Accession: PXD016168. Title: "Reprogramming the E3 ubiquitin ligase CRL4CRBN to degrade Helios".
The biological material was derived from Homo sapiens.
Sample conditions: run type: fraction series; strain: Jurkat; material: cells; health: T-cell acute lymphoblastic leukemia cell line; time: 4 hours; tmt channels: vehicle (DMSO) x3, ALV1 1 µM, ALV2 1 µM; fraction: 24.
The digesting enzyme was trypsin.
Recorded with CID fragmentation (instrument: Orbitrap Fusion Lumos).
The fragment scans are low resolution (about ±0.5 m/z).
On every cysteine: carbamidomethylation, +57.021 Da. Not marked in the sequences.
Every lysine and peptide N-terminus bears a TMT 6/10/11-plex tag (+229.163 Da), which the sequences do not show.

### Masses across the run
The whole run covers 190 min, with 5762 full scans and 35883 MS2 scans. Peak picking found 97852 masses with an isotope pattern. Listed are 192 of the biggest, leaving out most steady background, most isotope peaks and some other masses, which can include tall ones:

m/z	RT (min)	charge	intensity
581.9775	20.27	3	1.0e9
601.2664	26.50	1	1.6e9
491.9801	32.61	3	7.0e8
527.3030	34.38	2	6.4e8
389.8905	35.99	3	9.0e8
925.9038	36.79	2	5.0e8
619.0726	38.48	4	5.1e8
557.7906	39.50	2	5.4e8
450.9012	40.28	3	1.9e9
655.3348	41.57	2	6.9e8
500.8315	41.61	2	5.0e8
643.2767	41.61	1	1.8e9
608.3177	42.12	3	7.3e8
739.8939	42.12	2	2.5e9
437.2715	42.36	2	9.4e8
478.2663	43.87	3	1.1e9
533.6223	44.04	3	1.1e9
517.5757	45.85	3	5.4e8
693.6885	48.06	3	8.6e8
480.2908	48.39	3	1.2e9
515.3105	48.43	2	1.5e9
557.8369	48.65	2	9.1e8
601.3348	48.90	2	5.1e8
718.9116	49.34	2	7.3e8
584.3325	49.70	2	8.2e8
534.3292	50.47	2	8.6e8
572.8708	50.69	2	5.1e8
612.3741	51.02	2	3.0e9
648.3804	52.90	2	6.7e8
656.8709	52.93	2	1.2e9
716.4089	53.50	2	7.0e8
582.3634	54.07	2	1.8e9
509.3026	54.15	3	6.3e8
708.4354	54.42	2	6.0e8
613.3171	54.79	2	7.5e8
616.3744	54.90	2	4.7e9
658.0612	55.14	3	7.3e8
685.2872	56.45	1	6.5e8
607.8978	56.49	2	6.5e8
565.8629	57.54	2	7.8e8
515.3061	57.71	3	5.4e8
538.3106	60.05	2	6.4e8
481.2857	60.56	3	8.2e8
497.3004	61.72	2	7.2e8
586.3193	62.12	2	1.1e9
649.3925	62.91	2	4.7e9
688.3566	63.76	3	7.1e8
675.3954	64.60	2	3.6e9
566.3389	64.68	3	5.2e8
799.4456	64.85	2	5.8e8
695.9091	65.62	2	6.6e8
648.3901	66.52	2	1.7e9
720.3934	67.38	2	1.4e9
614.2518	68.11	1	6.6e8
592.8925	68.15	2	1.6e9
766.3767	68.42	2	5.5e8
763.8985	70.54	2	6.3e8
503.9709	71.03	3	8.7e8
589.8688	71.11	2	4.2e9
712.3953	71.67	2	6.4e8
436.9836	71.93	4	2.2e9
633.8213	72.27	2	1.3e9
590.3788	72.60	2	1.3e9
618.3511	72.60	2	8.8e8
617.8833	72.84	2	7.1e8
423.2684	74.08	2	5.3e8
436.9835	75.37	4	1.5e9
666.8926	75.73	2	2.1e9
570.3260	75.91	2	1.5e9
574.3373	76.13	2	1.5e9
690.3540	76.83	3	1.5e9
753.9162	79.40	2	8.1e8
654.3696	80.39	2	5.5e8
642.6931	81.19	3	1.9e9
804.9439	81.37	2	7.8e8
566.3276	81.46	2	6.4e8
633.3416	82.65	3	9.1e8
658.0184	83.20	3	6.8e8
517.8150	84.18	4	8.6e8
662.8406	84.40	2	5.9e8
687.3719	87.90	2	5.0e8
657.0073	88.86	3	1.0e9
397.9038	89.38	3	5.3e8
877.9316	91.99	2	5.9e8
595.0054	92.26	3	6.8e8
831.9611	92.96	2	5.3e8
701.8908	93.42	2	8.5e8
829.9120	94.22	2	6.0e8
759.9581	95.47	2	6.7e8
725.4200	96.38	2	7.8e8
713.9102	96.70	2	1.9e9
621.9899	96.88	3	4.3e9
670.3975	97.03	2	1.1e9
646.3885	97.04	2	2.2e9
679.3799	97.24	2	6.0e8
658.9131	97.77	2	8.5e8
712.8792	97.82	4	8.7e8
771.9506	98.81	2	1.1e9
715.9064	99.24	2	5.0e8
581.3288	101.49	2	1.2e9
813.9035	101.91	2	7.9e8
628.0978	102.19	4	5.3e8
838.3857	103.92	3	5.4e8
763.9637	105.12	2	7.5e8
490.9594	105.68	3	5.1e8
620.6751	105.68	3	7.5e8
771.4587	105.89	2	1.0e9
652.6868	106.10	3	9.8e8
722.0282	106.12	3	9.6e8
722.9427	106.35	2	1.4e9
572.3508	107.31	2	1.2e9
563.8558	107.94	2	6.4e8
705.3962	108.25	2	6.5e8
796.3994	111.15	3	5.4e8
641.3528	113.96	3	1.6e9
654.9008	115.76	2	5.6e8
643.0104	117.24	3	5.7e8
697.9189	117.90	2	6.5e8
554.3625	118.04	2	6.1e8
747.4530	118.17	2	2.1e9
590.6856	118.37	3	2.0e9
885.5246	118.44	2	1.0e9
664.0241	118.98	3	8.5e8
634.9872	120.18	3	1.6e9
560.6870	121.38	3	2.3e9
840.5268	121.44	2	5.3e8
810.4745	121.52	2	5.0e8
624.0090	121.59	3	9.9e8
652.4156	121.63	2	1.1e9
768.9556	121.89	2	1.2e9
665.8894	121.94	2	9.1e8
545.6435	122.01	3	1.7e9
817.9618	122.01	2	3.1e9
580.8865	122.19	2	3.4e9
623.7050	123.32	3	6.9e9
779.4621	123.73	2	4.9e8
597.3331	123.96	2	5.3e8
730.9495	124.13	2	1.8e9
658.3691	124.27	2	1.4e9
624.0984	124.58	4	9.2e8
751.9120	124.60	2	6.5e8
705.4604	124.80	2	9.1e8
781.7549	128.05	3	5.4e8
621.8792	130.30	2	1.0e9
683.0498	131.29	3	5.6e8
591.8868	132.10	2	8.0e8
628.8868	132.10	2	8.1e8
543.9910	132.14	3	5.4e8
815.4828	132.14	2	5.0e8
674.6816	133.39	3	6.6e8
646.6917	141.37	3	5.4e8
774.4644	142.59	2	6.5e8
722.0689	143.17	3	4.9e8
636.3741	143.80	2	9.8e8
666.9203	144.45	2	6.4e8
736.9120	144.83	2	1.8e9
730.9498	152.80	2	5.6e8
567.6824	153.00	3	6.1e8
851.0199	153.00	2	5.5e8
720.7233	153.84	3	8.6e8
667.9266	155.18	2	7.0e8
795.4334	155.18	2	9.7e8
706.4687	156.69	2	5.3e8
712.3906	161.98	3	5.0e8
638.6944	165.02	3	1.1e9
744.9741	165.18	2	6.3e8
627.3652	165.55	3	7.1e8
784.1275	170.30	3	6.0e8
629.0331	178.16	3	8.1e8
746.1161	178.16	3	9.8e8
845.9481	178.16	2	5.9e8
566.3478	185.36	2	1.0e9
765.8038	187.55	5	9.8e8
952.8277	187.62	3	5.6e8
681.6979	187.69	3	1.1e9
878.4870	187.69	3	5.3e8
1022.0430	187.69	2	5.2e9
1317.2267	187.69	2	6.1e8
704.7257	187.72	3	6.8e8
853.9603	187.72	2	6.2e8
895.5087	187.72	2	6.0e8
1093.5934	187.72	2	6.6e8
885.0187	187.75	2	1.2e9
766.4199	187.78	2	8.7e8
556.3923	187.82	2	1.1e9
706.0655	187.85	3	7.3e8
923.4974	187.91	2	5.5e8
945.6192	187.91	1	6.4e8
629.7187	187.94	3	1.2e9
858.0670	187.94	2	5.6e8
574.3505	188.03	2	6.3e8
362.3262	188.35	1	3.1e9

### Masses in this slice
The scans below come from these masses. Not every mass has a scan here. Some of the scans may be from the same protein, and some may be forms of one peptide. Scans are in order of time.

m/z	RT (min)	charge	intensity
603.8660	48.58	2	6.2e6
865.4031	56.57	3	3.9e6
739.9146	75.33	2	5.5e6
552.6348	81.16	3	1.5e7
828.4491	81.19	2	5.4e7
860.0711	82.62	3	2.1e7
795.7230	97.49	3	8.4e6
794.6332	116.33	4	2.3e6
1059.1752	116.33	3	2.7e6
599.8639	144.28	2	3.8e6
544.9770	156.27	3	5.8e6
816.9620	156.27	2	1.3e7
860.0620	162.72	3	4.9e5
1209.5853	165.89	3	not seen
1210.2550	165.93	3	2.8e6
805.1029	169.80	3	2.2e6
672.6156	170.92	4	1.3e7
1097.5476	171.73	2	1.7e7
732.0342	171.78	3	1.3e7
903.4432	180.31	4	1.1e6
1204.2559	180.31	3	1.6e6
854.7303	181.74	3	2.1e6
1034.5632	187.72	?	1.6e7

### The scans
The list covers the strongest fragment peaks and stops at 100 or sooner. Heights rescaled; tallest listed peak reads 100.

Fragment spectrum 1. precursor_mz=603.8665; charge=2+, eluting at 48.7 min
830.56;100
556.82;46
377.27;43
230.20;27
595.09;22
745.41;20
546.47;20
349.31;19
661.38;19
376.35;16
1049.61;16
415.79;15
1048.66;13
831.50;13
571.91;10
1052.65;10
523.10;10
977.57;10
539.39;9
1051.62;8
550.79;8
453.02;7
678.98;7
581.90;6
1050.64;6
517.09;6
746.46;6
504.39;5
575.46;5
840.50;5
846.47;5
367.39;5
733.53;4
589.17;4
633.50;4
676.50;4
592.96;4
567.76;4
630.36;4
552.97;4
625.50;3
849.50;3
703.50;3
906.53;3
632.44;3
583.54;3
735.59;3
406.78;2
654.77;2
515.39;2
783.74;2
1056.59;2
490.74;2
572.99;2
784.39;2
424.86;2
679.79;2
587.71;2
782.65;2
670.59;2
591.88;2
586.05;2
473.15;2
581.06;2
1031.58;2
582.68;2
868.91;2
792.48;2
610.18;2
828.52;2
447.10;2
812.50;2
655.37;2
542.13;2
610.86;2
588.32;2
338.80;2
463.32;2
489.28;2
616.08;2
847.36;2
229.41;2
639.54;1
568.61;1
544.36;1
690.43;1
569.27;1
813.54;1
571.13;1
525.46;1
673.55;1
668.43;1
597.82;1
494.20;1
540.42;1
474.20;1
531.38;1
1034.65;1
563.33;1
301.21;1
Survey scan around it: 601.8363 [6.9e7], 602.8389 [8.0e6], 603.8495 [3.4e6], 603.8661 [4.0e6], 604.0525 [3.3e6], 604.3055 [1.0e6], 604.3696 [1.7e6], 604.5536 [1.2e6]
Explained peaks: 376.35 = y1 +K, 504.39 = y2 +Q, 575.46 = y3 +A, 676.50 = y4 +T, 733.53 = y5 +G, 830.56 = y6 +P, 415.79 = y6(2+), 377.27 = b1 +F, 632.44 = b4 +PGT, 703.50 = b5 +A, 349.31 = a1, 595.09 = prec-H2O(2+)
Sequence: FPGTAQK [probable, 95%]
Protein: Tumor necrosis factor receptor superfamily member 8 (TNFRSF8, P28908)

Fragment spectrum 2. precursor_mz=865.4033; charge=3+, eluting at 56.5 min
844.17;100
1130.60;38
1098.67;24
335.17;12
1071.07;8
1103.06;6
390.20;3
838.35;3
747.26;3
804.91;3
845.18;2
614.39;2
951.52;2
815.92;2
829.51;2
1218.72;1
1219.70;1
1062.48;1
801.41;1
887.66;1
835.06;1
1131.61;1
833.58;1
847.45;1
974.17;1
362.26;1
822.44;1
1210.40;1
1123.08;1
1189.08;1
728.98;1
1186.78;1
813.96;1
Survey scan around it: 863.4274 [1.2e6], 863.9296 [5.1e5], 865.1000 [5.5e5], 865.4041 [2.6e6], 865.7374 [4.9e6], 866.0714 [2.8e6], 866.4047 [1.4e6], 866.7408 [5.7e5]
Explained peaks: 335.17 = y2 +CR, 1103.06 = y18(2+), 390.20 = b1 +C, 951.52 = b6, 1130.60 = b17(2+)
Sequence: CPM[Oxidation]GLFPTQQCPQRPTDCR [probable, 90%]
Protein: Tumor necrosis factor receptor superfamily member 8 (TNFRSF8, P28908)

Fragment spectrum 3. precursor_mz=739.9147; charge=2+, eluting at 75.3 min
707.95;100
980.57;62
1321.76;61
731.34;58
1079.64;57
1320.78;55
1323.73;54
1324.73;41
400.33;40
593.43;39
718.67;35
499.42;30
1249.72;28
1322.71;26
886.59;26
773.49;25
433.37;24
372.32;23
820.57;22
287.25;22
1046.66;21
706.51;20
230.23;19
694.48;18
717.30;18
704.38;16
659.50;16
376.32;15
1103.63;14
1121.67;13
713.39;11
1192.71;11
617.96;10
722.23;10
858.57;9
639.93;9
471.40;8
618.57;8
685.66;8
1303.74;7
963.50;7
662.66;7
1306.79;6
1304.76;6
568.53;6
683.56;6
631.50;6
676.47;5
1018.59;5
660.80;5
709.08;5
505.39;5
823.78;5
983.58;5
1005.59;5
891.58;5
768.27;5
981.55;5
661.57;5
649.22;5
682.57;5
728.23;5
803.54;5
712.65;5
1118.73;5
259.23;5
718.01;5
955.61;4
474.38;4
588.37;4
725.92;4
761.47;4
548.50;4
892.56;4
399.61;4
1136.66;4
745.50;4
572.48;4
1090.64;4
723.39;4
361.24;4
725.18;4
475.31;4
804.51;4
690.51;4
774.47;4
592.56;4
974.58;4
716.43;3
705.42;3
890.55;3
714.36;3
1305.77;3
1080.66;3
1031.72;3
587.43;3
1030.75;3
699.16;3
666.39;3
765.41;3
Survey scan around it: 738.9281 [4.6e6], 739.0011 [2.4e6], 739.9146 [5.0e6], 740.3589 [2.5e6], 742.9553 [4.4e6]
Explained peaks: 376.32 = y1 +K, 433.37 = y2 +G, 593.43 = y3 +C, 706.51 = y4 +L, 820.57 = y5 +N, 980.57 = y6 +C, 1079.64 = y7 +V, 1192.71 = y8 +I, 287.25 = b1 +G, 400.33 = b2 +I, 499.42 = b3 +V, 659.50 = b4 +C, 773.49 = b5 +N, 886.59 = b6 +L, 1046.66 = b7 +C, 1103.63 = b8 +G, 803.54 = y5-NH3, 963.50 = y6-NH3, 259.23 = a1, 372.32 = a2, 471.40 = a3, 631.50 = a4, 745.50 = a5, 858.57 = a6, 1018.59 = a7, 731.34 = prec-H2O(2+), 774.47 = b5+i, 981.55 = y6+i, 1080.66 = y7+i
Sequence: GIVCNLCGK [secure, 99%]
Protein: Zinc finger CCHC domain-containing protein 3 (ZCCHC3, Q9NUD5)

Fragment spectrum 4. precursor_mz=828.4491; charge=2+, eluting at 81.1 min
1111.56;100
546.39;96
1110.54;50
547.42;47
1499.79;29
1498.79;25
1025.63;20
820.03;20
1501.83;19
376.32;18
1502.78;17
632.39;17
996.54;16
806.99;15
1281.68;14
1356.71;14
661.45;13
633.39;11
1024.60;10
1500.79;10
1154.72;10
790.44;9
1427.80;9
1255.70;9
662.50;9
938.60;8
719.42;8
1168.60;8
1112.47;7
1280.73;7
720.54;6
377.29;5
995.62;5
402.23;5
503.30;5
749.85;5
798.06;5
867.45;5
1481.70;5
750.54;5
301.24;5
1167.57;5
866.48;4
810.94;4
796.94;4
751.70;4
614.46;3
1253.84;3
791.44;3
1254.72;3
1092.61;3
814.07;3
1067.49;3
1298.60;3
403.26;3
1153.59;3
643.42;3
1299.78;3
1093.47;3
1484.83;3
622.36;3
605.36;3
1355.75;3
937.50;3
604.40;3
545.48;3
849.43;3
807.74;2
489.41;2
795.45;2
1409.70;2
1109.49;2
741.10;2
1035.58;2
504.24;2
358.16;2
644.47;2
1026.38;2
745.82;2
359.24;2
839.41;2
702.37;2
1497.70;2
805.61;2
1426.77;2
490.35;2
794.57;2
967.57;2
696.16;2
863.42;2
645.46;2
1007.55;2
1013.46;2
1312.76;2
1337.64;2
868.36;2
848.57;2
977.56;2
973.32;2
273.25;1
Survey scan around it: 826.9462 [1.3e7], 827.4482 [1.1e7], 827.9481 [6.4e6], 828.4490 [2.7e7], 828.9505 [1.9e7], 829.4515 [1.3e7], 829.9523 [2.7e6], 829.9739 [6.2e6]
Explained peaks: 376.32 = y1 +K, 489.41 = y2 +L, 546.39 = y3 +G, 661.45 = y4 +D, 790.44 = y5 +E, 937.50 = y6 +F, 1024.60 = y7 +S, 1153.59 = y8 +E, 1355.75 = y10 +TT, 301.24 = b1 +A, 402.23 = b2 +T, 503.30 = b3 +T, 632.39 = b4 +E, 719.42 = b5 +S, 866.48 = b6 +F, 995.62 = b7 +E, 1110.54 = b8 +D, 1167.57 = b9 +G, 1280.73 = b10 +L, 643.42 = y4-H2O, 614.46 = b4-H2O, 977.56 = b7-H2O, 1092.61 = b8-H2O, 273.25 = a1, 604.40 = a4, 377.29 = y1+i, 504.24 = b3+i, 547.42 = y3+i, 791.44 = y5+i
Sequence: ATTESFEDGLK [secure, 99%]
Protein: Nuclear receptor corepressor 1 (NCOR1, O75376)

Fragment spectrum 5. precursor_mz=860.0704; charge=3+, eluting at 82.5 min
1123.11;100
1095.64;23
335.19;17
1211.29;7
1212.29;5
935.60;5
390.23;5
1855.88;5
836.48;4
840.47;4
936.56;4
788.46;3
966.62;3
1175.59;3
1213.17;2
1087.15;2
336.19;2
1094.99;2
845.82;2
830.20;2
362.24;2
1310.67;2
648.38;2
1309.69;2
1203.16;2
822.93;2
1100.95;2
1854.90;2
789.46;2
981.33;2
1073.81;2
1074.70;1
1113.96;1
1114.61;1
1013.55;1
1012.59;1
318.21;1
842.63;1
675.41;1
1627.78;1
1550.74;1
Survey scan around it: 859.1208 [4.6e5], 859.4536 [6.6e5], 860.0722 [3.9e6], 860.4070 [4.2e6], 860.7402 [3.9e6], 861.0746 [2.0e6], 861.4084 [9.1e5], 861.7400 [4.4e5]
Relative to scan 2, the neutral mass is about 16.00 Da lighter. The peaks in common include that scan's b1 and y2. Moved by the same mass, divided by the ion's charge: that scan's b6 to 935.60, y18(2+) to 1094.99.
Explained peaks: 335.19 = y2 +CR, 1094.99 = y18(2+), 390.23 = b1 +C, 675.41 = b4 +PMG, 788.46 = b5 +L, 935.60 = b6 +F, 362.24 = a1, 789.46 = b5+i, 936.56 = b6+i
Sequence: CPMGLFPTQQCPQRPTDCR [probable, 90%]
Protein: Tumor necrosis factor receptor superfamily member 8 (TNFRSF8, P28908)

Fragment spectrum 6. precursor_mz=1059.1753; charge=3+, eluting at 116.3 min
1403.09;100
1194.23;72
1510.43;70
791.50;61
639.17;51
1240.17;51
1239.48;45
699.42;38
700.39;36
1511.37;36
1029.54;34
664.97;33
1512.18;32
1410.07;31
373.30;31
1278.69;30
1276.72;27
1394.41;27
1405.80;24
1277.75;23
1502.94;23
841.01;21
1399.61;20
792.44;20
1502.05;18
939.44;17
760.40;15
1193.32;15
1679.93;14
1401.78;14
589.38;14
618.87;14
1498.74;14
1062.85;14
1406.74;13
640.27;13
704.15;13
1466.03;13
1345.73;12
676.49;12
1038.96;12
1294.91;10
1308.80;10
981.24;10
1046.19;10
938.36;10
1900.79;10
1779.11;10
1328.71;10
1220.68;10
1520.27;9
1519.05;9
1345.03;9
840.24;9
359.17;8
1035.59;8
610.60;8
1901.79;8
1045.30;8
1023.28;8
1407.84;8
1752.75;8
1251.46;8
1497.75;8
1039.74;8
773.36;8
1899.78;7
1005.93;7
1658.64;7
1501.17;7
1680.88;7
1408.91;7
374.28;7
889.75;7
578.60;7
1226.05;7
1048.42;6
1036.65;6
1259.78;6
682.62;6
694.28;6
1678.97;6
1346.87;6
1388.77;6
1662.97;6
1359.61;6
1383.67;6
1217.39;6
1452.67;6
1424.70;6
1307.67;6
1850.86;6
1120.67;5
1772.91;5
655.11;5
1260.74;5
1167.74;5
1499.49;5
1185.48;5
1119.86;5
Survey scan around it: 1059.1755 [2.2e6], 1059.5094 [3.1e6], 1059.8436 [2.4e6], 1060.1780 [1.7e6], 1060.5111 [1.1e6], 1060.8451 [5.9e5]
Explained peaks: 373.30 = y3 +VVR, 699.42 = y6 +PND, 610.60 = y8(2+) +YK, 1276.72 = y9 +G, 639.17 = y9(2+), 1405.80 = y10 +E, 760.40 = y11(2+) +I, 1678.97 = y12 +C, 840.24 = y12(2+), 889.75 = y13(2+) +V, 1119.86 = y17(2+), 1193.32 = y18(2+) +F, 359.17 = b1 +E, 589.38 = b3 +TE, 676.49 = b4 +S, 791.50 = b5 +D, 938.36 = b6 +F, 1497.75 = b11, 1899.78 = b14 +CIE, 1239.48 = b17(2+) +GYK, 1345.03 = b19(2+) +PN, 1501.17 = b22(2+) +DVV, 1259.78 = y9-NH3, 1388.77 = y10-NH3, 773.36 = b5-H2O, 1752.75 = b13-H2O, 1278.69 = b18-H2O(2+), 374.28 = y3+i, 792.44 = b5+i, 1260.74 = y9-NH3+i, 1277.75 = y9+i, 1406.74 = y10+i, 1900.79 = b14+i
Sequence: ETESDFDNCAVCIEGYKPNDVVR [secure, 99%]
Protein: RING finger protein 150 (RNF150, Q9ULK6)

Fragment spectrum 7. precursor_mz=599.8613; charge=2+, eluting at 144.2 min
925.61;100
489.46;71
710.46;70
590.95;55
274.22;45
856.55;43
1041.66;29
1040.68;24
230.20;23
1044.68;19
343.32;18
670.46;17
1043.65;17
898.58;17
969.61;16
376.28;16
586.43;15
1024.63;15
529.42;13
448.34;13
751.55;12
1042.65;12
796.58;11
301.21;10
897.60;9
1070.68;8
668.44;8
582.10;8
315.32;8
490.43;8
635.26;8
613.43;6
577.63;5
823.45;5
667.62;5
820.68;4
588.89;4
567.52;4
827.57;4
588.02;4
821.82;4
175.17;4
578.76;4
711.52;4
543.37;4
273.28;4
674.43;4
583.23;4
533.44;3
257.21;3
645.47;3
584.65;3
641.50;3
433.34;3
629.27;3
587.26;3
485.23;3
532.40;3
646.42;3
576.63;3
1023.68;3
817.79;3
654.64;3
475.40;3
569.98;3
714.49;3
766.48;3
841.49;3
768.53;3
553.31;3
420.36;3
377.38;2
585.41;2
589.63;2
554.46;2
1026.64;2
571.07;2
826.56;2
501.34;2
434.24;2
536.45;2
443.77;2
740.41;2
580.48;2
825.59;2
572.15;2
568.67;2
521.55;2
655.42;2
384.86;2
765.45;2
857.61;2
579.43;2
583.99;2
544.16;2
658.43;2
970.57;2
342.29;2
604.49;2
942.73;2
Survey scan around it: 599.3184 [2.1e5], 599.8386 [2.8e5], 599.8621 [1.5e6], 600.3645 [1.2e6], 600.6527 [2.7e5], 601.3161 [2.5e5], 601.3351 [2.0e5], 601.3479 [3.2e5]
Explained peaks: 175.17 = y1 +R, 274.22 = y2 +V, 613.43 = y5 +PLE, 670.46 = y6 +G, 856.55 = y7 +W, 343.32 = b1 +L, 529.42 = b2 +W, 586.43 = b3 +G, 796.58 = b5 +PL, 925.61 = b6 +E, 1024.63 = b7 +V, 257.21 = y2-NH3, 315.32 = a1, 501.34 = a2, 768.53 = a5, 897.60 = a6, 590.95 = prec-H2O(2+), 587.26 = b3+i, 857.61 = y7+i
Sequence: LWGPLEVR [probable, 95%]
Protein: Sulfhydryl oxidase 1 (QSOX1, O00391)

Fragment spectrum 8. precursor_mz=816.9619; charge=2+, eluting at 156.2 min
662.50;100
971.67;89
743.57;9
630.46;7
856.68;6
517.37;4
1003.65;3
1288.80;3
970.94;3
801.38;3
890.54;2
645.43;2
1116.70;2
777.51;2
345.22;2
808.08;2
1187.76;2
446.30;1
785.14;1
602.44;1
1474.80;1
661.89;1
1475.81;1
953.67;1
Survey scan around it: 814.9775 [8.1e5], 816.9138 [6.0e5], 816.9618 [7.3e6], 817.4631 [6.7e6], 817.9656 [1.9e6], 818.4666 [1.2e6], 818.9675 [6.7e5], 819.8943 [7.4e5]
Explained peaks: 662.50 = y5, 777.51 = y6 +D, 890.54 = y7 +L, 1003.65 = y8 +L, 1116.70 = y9 +L, 1187.76 = y10 +A, 1288.80 = y11 +T, 446.30 = b2 +DT, 517.37 = b3 +A, 630.46 = b4 +L, 743.57 = b5 +L, 856.68 = b6 +L, 971.67 = b7 +D, 645.43 = y5-NH3, 953.67 = b7-H2O, 602.44 = a4
Sequence: DTALLLDPNIYR [secure, 99%]
Protein: Zinc finger protein AEBP2 (AEBP2, Q6ZN18)

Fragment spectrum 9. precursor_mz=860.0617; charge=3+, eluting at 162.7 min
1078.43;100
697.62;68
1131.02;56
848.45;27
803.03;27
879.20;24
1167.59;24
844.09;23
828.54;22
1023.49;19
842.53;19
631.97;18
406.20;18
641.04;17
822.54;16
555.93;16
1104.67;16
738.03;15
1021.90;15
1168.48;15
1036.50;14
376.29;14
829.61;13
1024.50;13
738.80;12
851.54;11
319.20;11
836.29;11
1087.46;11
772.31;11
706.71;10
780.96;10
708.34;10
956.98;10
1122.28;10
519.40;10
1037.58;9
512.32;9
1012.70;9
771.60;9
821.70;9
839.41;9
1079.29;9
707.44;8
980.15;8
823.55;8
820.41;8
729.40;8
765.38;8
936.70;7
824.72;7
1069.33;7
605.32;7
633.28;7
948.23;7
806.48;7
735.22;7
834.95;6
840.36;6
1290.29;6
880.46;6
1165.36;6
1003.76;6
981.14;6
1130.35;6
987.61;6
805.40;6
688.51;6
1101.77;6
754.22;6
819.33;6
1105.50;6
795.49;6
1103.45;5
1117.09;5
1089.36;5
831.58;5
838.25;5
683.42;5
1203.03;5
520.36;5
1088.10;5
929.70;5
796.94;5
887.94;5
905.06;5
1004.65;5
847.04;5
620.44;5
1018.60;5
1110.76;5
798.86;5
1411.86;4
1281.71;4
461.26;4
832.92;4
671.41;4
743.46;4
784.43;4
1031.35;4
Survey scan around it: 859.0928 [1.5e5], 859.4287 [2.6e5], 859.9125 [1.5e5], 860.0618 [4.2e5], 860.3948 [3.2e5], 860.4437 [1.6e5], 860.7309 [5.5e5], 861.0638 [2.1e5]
Explained peaks: 319.20 = y3 +SGR, 406.20 = y4 +S, 519.40 = y5 +I, 620.44 = y6 +T, 707.44 = y7 +S, 822.54 = y8 +D, 461.26 = y9(2+) +V, 1036.50 = y10 +D, 1167.59 = y11 +M, 641.04 = y12(2+) +I, 834.95 = y16(2+), 708.34 = b4, 1023.49 = b7 +DSI, 555.93 = b8(2+) +S, 706.71 = b11(2+) +STI, 879.20 = b14(2+) +MDV, 980.15 = b16(2+) +DS, 1018.60 = y10-H2O, 631.97 = y12-H2O(2+), 697.62 = b11-H2O(2+), 820.41 = b13-H2O(2+), 1078.43 = b18-H2O(2+), 823.55 = y8+i, 1024.50 = b7+i, 1037.58 = y10+i, 1168.48 = y11+i
Sequence: M[Oxidation]DSEDSISSTIMDVDSTISSGR [probable, 90%]
Protein: Zinc finger protein AEBP2 (AEBP2, Q6ZN18)

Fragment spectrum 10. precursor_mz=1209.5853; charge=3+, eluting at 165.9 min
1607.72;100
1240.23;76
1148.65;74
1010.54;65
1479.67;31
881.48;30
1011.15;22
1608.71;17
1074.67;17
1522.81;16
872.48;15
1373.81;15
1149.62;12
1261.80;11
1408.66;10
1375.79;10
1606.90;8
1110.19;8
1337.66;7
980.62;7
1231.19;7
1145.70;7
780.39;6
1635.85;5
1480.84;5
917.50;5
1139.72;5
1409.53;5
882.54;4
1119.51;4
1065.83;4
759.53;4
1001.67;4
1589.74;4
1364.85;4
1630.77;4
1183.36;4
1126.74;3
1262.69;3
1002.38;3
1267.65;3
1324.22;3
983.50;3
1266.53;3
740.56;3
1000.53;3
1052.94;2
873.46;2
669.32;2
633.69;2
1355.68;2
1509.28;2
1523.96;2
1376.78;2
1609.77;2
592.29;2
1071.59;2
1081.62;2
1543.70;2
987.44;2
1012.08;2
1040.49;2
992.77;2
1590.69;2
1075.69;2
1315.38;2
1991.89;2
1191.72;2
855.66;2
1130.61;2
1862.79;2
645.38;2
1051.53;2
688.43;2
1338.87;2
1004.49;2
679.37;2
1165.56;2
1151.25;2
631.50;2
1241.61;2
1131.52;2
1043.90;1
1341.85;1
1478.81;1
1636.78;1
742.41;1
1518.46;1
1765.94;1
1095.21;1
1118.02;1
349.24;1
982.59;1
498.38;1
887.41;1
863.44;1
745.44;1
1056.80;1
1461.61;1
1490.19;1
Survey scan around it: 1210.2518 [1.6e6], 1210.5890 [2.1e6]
Explained peaks: 592.29 = y6, 780.39 = y8 +TS, 881.48 = y9 +T, 980.62 = y10 +V, 1148.65 = y12 +PA, 1261.80 = y13 +L, 1375.79 = y14 +N, 1522.81 = y15 +F, 1635.85 = y16 +I, 1010.54 = y20(2+), 1074.67 = y21(2+) +Q, 1110.19 = y22(2+) +A, 1145.70 = y23(2+) +A, 1355.68 = y27(2+), 917.50 = b8, 1119.51 = b10 +SD, 1266.53 = b11 +M[Oxidation], 1337.66 = b12 +A, 1408.66 = b13 +A, 1479.67 = b14 +A, 1607.72 = b15 +Q, 1991.89 = b19, 1052.94 = b20(2+) +I, 1126.74 = b21(2+) +F, 1240.23 = b23(2+) +NL, 1324.22 = b25(2+) +PA, 1373.81 = b26(2+) +V, 1001.67 = y20-H2O(2+), 1589.74 = b15-H2O, 872.48 = b17-H2O(2+), 1231.19 = b23-H2O(2+), 1364.85 = b26-H2O(2+), 1509.28 = b29-H2O(2+), 1630.77 = b32-H2O(2+), 882.54 = y9+i, 1149.62 = y12+i, 1262.69 = y13+i, 1376.78 = y14+i, 1409.53 = b13+i, 1480.84 = b14+i, 1523.96 = y15+i, 1590.69 = b15-H2O+i, 1608.71 = b15+i, 1636.78 = y16+i
Sequence: LNSSGGGDSDM[Oxidation]AAAQPGTEIFNLPAVTTSGSVSSR [secure, 99%]
Protein: Nuclear receptor corepressor 1 (NCOR1, O75376)

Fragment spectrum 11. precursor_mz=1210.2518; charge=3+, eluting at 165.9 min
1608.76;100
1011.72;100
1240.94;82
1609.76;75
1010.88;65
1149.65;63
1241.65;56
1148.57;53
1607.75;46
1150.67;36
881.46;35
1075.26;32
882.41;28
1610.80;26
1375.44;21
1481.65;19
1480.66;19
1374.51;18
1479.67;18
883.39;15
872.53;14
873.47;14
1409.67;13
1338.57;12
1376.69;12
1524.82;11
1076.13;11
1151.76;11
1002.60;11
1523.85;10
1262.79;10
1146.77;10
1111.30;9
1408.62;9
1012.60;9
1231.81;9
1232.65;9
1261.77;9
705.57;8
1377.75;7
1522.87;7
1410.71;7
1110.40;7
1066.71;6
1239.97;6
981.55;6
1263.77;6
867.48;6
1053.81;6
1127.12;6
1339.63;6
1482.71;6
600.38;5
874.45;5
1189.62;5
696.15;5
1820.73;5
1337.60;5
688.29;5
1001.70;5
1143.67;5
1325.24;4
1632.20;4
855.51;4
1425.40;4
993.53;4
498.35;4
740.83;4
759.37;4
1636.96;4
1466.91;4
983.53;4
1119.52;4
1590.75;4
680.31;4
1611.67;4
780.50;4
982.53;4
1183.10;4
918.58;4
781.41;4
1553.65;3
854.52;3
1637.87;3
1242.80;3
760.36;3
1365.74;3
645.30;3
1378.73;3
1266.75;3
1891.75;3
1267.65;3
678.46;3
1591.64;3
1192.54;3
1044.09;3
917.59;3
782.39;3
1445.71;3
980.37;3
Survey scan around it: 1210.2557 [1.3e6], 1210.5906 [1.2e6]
Explained peaks: 780.50 = y8, 881.46 = y9 +T, 1148.57 = y12 +PAV, 1261.77 = y13 +L, 1376.69 = y14 +N[Deamidated], 1523.85 = y15 +F, 1636.96 = y16 +I, 1010.88 = y20(2+), 1075.26 = y21(2+) +Q, 688.29 = b5, 917.59 = b8 +GGD, 1119.52 = b10 +SD, 1337.60 = b12 +M[Oxidation]A, 1408.62 = b13 +A, 1479.67 = b14 +A, 1607.75 = b15 +Q, 1240.94 = b23(2+), 1374.51 = b26(2+) +PAV, 872.53 = b17-H2O(2+), 1231.81 = b23-H2O(2+), 1377.75 = y14+i, 1480.66 = b14+i, 1524.82 = y15+i, 1637.87 = y16+i
Sequence: LNSSGGGDSDM[Oxidation]AAAQPGTEIFN[Deamidated]LPAVTTSGSVSSR isolated at M+1 [favoured, 70%] / LN[Deamidated]SSGGGDSDM[Oxidation]AAAQPGTEIFNLPAVTTSGSVSSR isolated at M+1 [outside chance, 10%] / LNSSGGGDSDM[Oxidation]AAAQ[Deamidated]PGTEIFNLPAVTTSGSVSSR isolated at M+1 [outside chance, 10%]
Protein: Nuclear receptor corepressor 1 (NCOR1, O75376)

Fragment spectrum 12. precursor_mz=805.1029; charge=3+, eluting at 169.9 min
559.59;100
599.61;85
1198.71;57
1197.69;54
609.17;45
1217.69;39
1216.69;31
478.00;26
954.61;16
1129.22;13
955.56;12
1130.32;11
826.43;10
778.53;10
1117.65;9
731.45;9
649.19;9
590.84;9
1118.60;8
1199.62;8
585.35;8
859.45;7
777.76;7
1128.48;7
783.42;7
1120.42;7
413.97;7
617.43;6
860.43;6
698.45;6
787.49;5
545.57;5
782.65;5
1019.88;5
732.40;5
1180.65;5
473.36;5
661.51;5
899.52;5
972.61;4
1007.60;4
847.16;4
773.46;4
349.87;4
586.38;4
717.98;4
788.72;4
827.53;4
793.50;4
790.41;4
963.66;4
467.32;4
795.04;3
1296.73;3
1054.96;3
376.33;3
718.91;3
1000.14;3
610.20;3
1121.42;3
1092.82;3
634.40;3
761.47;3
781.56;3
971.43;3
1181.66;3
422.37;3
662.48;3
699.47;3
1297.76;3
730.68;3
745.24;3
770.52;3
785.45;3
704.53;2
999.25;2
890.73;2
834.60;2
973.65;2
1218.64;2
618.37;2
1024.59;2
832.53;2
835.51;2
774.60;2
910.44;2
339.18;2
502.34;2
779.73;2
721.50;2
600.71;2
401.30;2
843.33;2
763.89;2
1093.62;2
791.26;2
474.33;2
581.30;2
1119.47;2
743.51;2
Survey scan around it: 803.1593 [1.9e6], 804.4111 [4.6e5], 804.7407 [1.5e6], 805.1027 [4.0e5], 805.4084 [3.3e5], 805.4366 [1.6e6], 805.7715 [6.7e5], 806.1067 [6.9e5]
Explained peaks: 401.30 = y3 +ILR, 502.34 = y4 +T, 617.43 = y5 +N[Deamidated], 731.45 = y6 +N, 859.45 = y7 +Q, 972.61 = y8 +L, 1197.69 = y10 +PQ, 599.61 = y10(2+), 649.19 = y11(2+) +V, 585.35 = b3 +EPE, 698.45 = b4 +L, 826.43 = b5 +Q, 1117.65 = b7 +QY, 559.59 = b7(2+), 1216.69 = b8 +V, 1198.71 = b8-H2O, 478.00 = b6(2+) or y8-H2O(2+), 954.61 = b6 or y8-H2O, 618.37 = y5+i, 699.47 = b4+i, 732.40 = y6+i, 827.53 = b5+i, 973.65 = y8+i, 1118.60 = b7+i
Sequence: EPELQQYVPQLQNN[Deamidated]TILR [uncertain, 55%] / EPELQQYVPQLQN[Deamidated]NTILR [uncertain, 40%]
Same sequence; the site is what is uncertain.
Protein: Eukaryotic translation initiation factor 3 subunit A (EIF3A, Q14152)

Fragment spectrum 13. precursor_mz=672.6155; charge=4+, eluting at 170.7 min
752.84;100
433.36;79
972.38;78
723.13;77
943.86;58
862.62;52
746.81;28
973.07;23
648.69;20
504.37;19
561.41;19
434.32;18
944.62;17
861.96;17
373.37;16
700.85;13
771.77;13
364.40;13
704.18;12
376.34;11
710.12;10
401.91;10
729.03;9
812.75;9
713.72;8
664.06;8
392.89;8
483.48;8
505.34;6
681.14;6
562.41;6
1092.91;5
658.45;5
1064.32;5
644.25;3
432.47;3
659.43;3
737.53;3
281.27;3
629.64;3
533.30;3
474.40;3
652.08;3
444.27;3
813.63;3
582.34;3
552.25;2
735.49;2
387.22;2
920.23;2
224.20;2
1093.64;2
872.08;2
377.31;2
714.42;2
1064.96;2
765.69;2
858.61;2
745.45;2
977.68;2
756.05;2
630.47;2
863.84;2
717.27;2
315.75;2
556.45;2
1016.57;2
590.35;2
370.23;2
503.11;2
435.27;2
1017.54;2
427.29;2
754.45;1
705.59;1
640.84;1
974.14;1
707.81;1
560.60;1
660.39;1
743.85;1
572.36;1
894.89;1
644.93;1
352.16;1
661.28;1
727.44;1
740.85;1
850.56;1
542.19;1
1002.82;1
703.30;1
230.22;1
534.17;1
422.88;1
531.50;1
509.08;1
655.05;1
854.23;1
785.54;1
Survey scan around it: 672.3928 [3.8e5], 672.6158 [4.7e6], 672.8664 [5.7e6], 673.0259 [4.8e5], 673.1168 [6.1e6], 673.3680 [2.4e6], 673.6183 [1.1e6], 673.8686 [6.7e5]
Explained peaks: 376.34 = y1 +K, 433.36 = y2 +G, 504.37 = y3 +A, 561.41 = y4 +G, 281.27 = y4(2+), 745.45 = y6 +PS, 373.37 = y6(2+), 401.91 = y7(2+) +G, 714.42 = y12(2+), 756.05 = b11(2+), 812.75 = b12(2+) +L, 861.96 = b13(2+) +V, 943.86 = b14(2+) +Y, 972.38 = b15(2+) +G, 1064.32 = b17(2+) +PS, 377.31 = y1+i, 434.32 = y2+i, 505.34 = y3+i, 562.41 = y4+i
Sequence: NLVQCGDFPHLLVYGPSGAGK [secure, 99%]
Protein: Replication factor C subunit 3 (RFC3, P40938)

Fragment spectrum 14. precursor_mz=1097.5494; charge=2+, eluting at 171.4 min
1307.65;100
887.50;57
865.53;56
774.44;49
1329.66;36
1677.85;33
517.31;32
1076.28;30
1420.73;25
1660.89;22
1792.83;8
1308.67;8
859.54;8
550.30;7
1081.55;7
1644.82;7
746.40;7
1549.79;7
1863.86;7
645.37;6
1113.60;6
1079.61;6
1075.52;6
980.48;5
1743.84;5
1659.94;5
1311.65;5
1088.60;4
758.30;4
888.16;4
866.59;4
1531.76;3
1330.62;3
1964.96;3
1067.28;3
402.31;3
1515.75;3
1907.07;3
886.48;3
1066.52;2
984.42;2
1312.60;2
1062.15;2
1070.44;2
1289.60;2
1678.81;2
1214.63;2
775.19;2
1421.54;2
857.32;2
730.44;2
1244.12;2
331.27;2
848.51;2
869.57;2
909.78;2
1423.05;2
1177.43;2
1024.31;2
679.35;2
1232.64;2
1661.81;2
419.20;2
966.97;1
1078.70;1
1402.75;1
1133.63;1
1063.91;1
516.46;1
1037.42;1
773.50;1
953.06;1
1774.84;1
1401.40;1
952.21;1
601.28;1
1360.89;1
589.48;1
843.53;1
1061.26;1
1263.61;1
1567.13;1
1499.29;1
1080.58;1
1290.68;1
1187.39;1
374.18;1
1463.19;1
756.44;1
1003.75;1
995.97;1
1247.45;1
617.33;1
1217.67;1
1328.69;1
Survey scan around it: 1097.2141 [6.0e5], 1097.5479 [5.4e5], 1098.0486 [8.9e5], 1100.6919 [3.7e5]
Explained peaks: 550.30 = y4, 865.53 = y6 +WE, 980.48 = y7 +D, 1081.55 = y8 +T, 1307.65 = y10 +PE, 1420.73 = y11 +I, 1549.79 = y12 +E, 1677.85 = y13 +Q, 1792.83 = y14 +D, 1863.86 = y15 +A, 402.31 = b2 +TA, 517.31 = b3 +D, 645.37 = b4 +Q, 774.44 = b5 +E, 887.50 = b6 +I, 984.42 = b7 +P, 1113.60 = b8 +E, 1214.63 = b9 +T, 1329.66 = b10 +D, 1515.75 = b11 +W, 1644.82 = b12 +E, 1743.84 = b13 +V, 1907.07 = b14 +Y, 1289.60 = y10-H2O, 1531.76 = y12-H2O, 1659.94 = y13-H2O, 1660.89 = y13-NH3, 1311.65 = b10-H2O, 746.40 = a5, 859.54 = a6, 1088.60 = prec-H2O(2+), 866.59 = y6+i, 1308.67 = y10+i, 1330.62 = b10+i, 1421.54 = y11+i, 1661.81 = y13-NH3+i, 1678.81 = y13+i
Sequence: TADQEIPETDWEVYLR [secure, 99%]
Protein: Replication factor C subunit 3 (RFC3, P40938)

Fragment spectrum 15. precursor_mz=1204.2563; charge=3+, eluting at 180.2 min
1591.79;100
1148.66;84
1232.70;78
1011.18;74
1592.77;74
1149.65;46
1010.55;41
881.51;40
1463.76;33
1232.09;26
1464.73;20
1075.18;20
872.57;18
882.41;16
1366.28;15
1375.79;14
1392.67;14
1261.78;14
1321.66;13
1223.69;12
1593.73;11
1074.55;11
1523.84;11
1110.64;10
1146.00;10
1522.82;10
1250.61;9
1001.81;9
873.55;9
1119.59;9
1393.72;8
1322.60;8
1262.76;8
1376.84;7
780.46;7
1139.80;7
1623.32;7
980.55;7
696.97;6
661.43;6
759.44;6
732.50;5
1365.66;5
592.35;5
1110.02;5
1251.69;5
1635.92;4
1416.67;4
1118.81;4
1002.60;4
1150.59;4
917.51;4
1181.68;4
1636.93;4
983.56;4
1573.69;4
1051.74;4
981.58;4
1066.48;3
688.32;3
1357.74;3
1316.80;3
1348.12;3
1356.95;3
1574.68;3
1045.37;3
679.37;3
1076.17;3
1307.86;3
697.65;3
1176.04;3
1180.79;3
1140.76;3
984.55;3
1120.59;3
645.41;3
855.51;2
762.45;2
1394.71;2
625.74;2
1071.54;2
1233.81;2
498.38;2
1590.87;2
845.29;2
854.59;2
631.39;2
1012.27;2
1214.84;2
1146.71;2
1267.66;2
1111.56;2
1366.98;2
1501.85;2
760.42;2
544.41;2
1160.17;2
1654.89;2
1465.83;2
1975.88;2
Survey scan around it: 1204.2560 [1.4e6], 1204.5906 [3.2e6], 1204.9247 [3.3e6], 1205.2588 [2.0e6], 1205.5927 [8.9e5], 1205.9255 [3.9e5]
Relative to scan 10, this peptide measures about 15.99 Da lighter. Recurring here: scan 10's y12, y13, y14, y15, y16, y20(2+), y21(2+) and y23(2+). Shifted by that mass: scan 10's b11 to 1250.61, b12 to 1321.66, b13 to 1392.67, b14 to 1463.76, b15 to 1591.79.
Explained peaks: 592.35 = y6, 679.37 = y7 +S, 780.46 = y8 +T, 881.51 = y9 +T, 980.55 = y10 +V, 1051.74 = y11 +A, 1148.66 = y12 +P, 1261.78 = y13 +L, 1375.79 = y14 +N, 1522.82 = y15 +F, 1635.92 = y16 +I, 1010.55 = y20(2+), 1074.55 = y21(2+) +Q, 1146.00 = y23(2+) +AA, 544.41 = b3 +LNS, 631.39 = b4 +S, 917.51 = b8, 1119.59 = b10 +SD, 1250.61 = b11 +M, 1321.66 = b12 +A, 1392.67 = b13 +A, 1463.76 = b14 +A, 1591.79 = b15 +Q, 1975.88 = b19, 1232.09 = b23(2+), 1357.74 = y14-H2O, 1001.81 = y20-H2O(2+), 882.41 = y9+i, 981.58 = y10+i, 1120.59 = b10+i, 1149.65 = y12+i, 1251.69 = b11+i, 1262.76 = y13+i, 1322.60 = b12+i, 1376.84 = y14+i, 1393.72 = b13+i, 1464.73 = b14+i, 1523.84 = y15+i, 1592.77 = b15+i, 1636.93 = y16+i
Sequence: LNSSGGGDSDMAAAQPGTEIFNLPAVTTSGSVSSR [secure, 99%]
Protein: Nuclear receptor corepressor 1 (NCOR1, O75376)

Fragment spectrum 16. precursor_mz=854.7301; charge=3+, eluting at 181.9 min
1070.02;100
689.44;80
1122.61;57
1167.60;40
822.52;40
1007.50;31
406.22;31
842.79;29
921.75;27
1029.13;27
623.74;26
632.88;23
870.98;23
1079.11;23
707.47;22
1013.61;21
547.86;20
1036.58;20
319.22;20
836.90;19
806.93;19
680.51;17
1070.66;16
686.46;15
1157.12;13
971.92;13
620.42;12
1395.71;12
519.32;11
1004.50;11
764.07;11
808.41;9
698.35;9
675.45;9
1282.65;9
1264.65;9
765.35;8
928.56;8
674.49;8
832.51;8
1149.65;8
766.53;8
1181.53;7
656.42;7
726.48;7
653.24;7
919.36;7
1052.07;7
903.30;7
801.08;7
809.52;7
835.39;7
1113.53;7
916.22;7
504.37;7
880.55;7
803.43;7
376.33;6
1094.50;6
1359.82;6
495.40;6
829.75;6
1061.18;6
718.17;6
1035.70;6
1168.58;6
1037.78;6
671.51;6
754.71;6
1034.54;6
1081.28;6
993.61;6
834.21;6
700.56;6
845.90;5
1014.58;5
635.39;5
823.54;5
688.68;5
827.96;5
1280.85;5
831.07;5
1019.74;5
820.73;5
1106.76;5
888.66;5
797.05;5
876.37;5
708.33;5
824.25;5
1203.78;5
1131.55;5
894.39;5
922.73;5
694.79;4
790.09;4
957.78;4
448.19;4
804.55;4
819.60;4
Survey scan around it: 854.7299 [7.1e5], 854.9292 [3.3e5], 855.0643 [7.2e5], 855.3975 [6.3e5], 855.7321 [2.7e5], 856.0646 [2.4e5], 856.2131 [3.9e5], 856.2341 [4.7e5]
Relative to scan 9, the neutral mass is about 15.99 Da lighter. Shared peaks include scan 9's y3, y4, y5, y6, y7, y8, y10 and y11. Shifted by that mass, divided by the ion's charge: scan 9's b7 to 1007.50, b8(2+) to 547.86, b11(2+) to 698.35, b14(2+) to 870.98, b16(2+) to 971.92.
Explained peaks: 319.22 = y3 +SGR, 406.22 = y4 +S, 519.32 = y5 +I, 620.42 = y6 +T, 707.47 = y7 +S, 822.52 = y8 +D, 1036.58 = y10 +DV, 1167.60 = y11 +M, 894.39 = b6, 1007.50 = b7 +I, 1094.50 = b8 +S, 547.86 = b8(2+), 1181.53 = b9 +S, 1282.65 = b10 +T, 1395.71 = b11 +I, 698.35 = b11(2+), 764.07 = b12(2+) +M, 870.98 = b14(2+) +DV, 928.56 = b15(2+) +D, 971.92 = b16(2+) +S, 1079.11 = b18(2+) +TI, 1122.61 = b19(2+) +S, 1264.65 = b10-H2O, 1013.61 = b17-H2O(2+), 1070.02 = b18-H2O(2+), 1157.12 = b20-H2O(2+), 689.44 = b11-H2O(2+) or y7-H2O, 708.33 = y7+i, 823.54 = y8+i, 1037.78 = y10+i, 1168.58 = y11+i
Sequence: MDSEDSISSTIMDVDSTISSGR [secure, 99%]
Protein: Zinc finger protein AEBP2 (AEBP2, Q6ZN18)

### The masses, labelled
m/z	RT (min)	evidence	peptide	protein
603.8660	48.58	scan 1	FPGTAQK	TNFRSF8
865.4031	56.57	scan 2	CPM[Oxidation]GLFPTQQCPQRPTDCR	TNFRSF8
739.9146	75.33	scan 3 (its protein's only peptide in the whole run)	GIVCNLCGK	ZCCHC3 (rests on one peptide)
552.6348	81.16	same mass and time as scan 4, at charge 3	ATTESFEDGLK	NCOR1
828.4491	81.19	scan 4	ATTESFEDGLK	NCOR1
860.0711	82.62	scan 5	CPMGLFPTQQCPQRPTDCR	TNFRSF8
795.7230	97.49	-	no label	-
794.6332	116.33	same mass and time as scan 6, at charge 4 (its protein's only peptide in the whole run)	ETESDFDNCAVCIEGYKPNDVVR	RNF150 (rests on one peptide)
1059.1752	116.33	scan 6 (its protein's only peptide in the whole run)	ETESDFDNCAVCIEGYKPNDVVR	RNF150 (rests on one peptide)
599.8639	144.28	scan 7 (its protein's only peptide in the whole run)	LWGPLEVR	QSOX1 (rests on one peptide)
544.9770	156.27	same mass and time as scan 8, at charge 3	DTALLLDPNIYR	AEBP2
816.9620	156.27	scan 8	DTALLLDPNIYR	AEBP2
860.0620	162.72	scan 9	M[Oxidation]DSEDSISSTIMDVDSTISSGR	AEBP2
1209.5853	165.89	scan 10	LNSSGGGDSDM[Oxidation]AAAQPGTEIFNLPAVTTSGSVSSR	NCOR1
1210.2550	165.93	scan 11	LNSSGGGDSDM[Oxidation]AAAQPGTEIFN[Deamidated]LPAVTTSGSVSSR isolated at M+1 (uncertain)	NCOR1
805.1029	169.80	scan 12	EPELQQYVPQLQNN[Deamidated]TILR (site uncertain)	EIF3A
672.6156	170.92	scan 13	NLVQCGDFPHLLVYGPSGAGK	RFC3
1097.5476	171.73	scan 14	TADQEIPETDWEVYLR	RFC3
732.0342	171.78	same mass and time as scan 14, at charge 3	TADQEIPETDWEVYLR	RFC3
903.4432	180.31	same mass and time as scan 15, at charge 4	LNSSGGGDSDMAAAQPGTEIFNLPAVTTSGSVSSR	NCOR1
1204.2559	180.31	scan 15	LNSSGGGDSDMAAAQPGTEIFNLPAVTTSGSVSSR	NCOR1
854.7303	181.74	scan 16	MDSEDSISSTIMDVDSTISSGR	AEBP2
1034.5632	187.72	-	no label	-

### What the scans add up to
- Scans 1, 2 and 5: 2 peptides of Tumor necrosis factor receptor superfamily member 8 (TNFRSF8, P28908). These scans cover residues 48-66 and 139-145 of its 595 residues.
- Scans 4, 10, 11 and 15: 2 peptides of Nuclear receptor corepressor 1 (NCOR1, O75376). These scans cover residues 1303-1313 and 2216-2250 of its 2440 residues.
- Scans 8, 9 and 16: 2 peptides of Zinc finger protein AEBP2 (AEBP2, Q6ZN18). These scans cover residues 219-240 and 483-494 of its 517 residues.
- Scans 13 and 14: 2 peptides of Replication factor C subunit 3 (RFC3, P40938). These scans cover residues 28-48 and 241-256 of its 356 residues.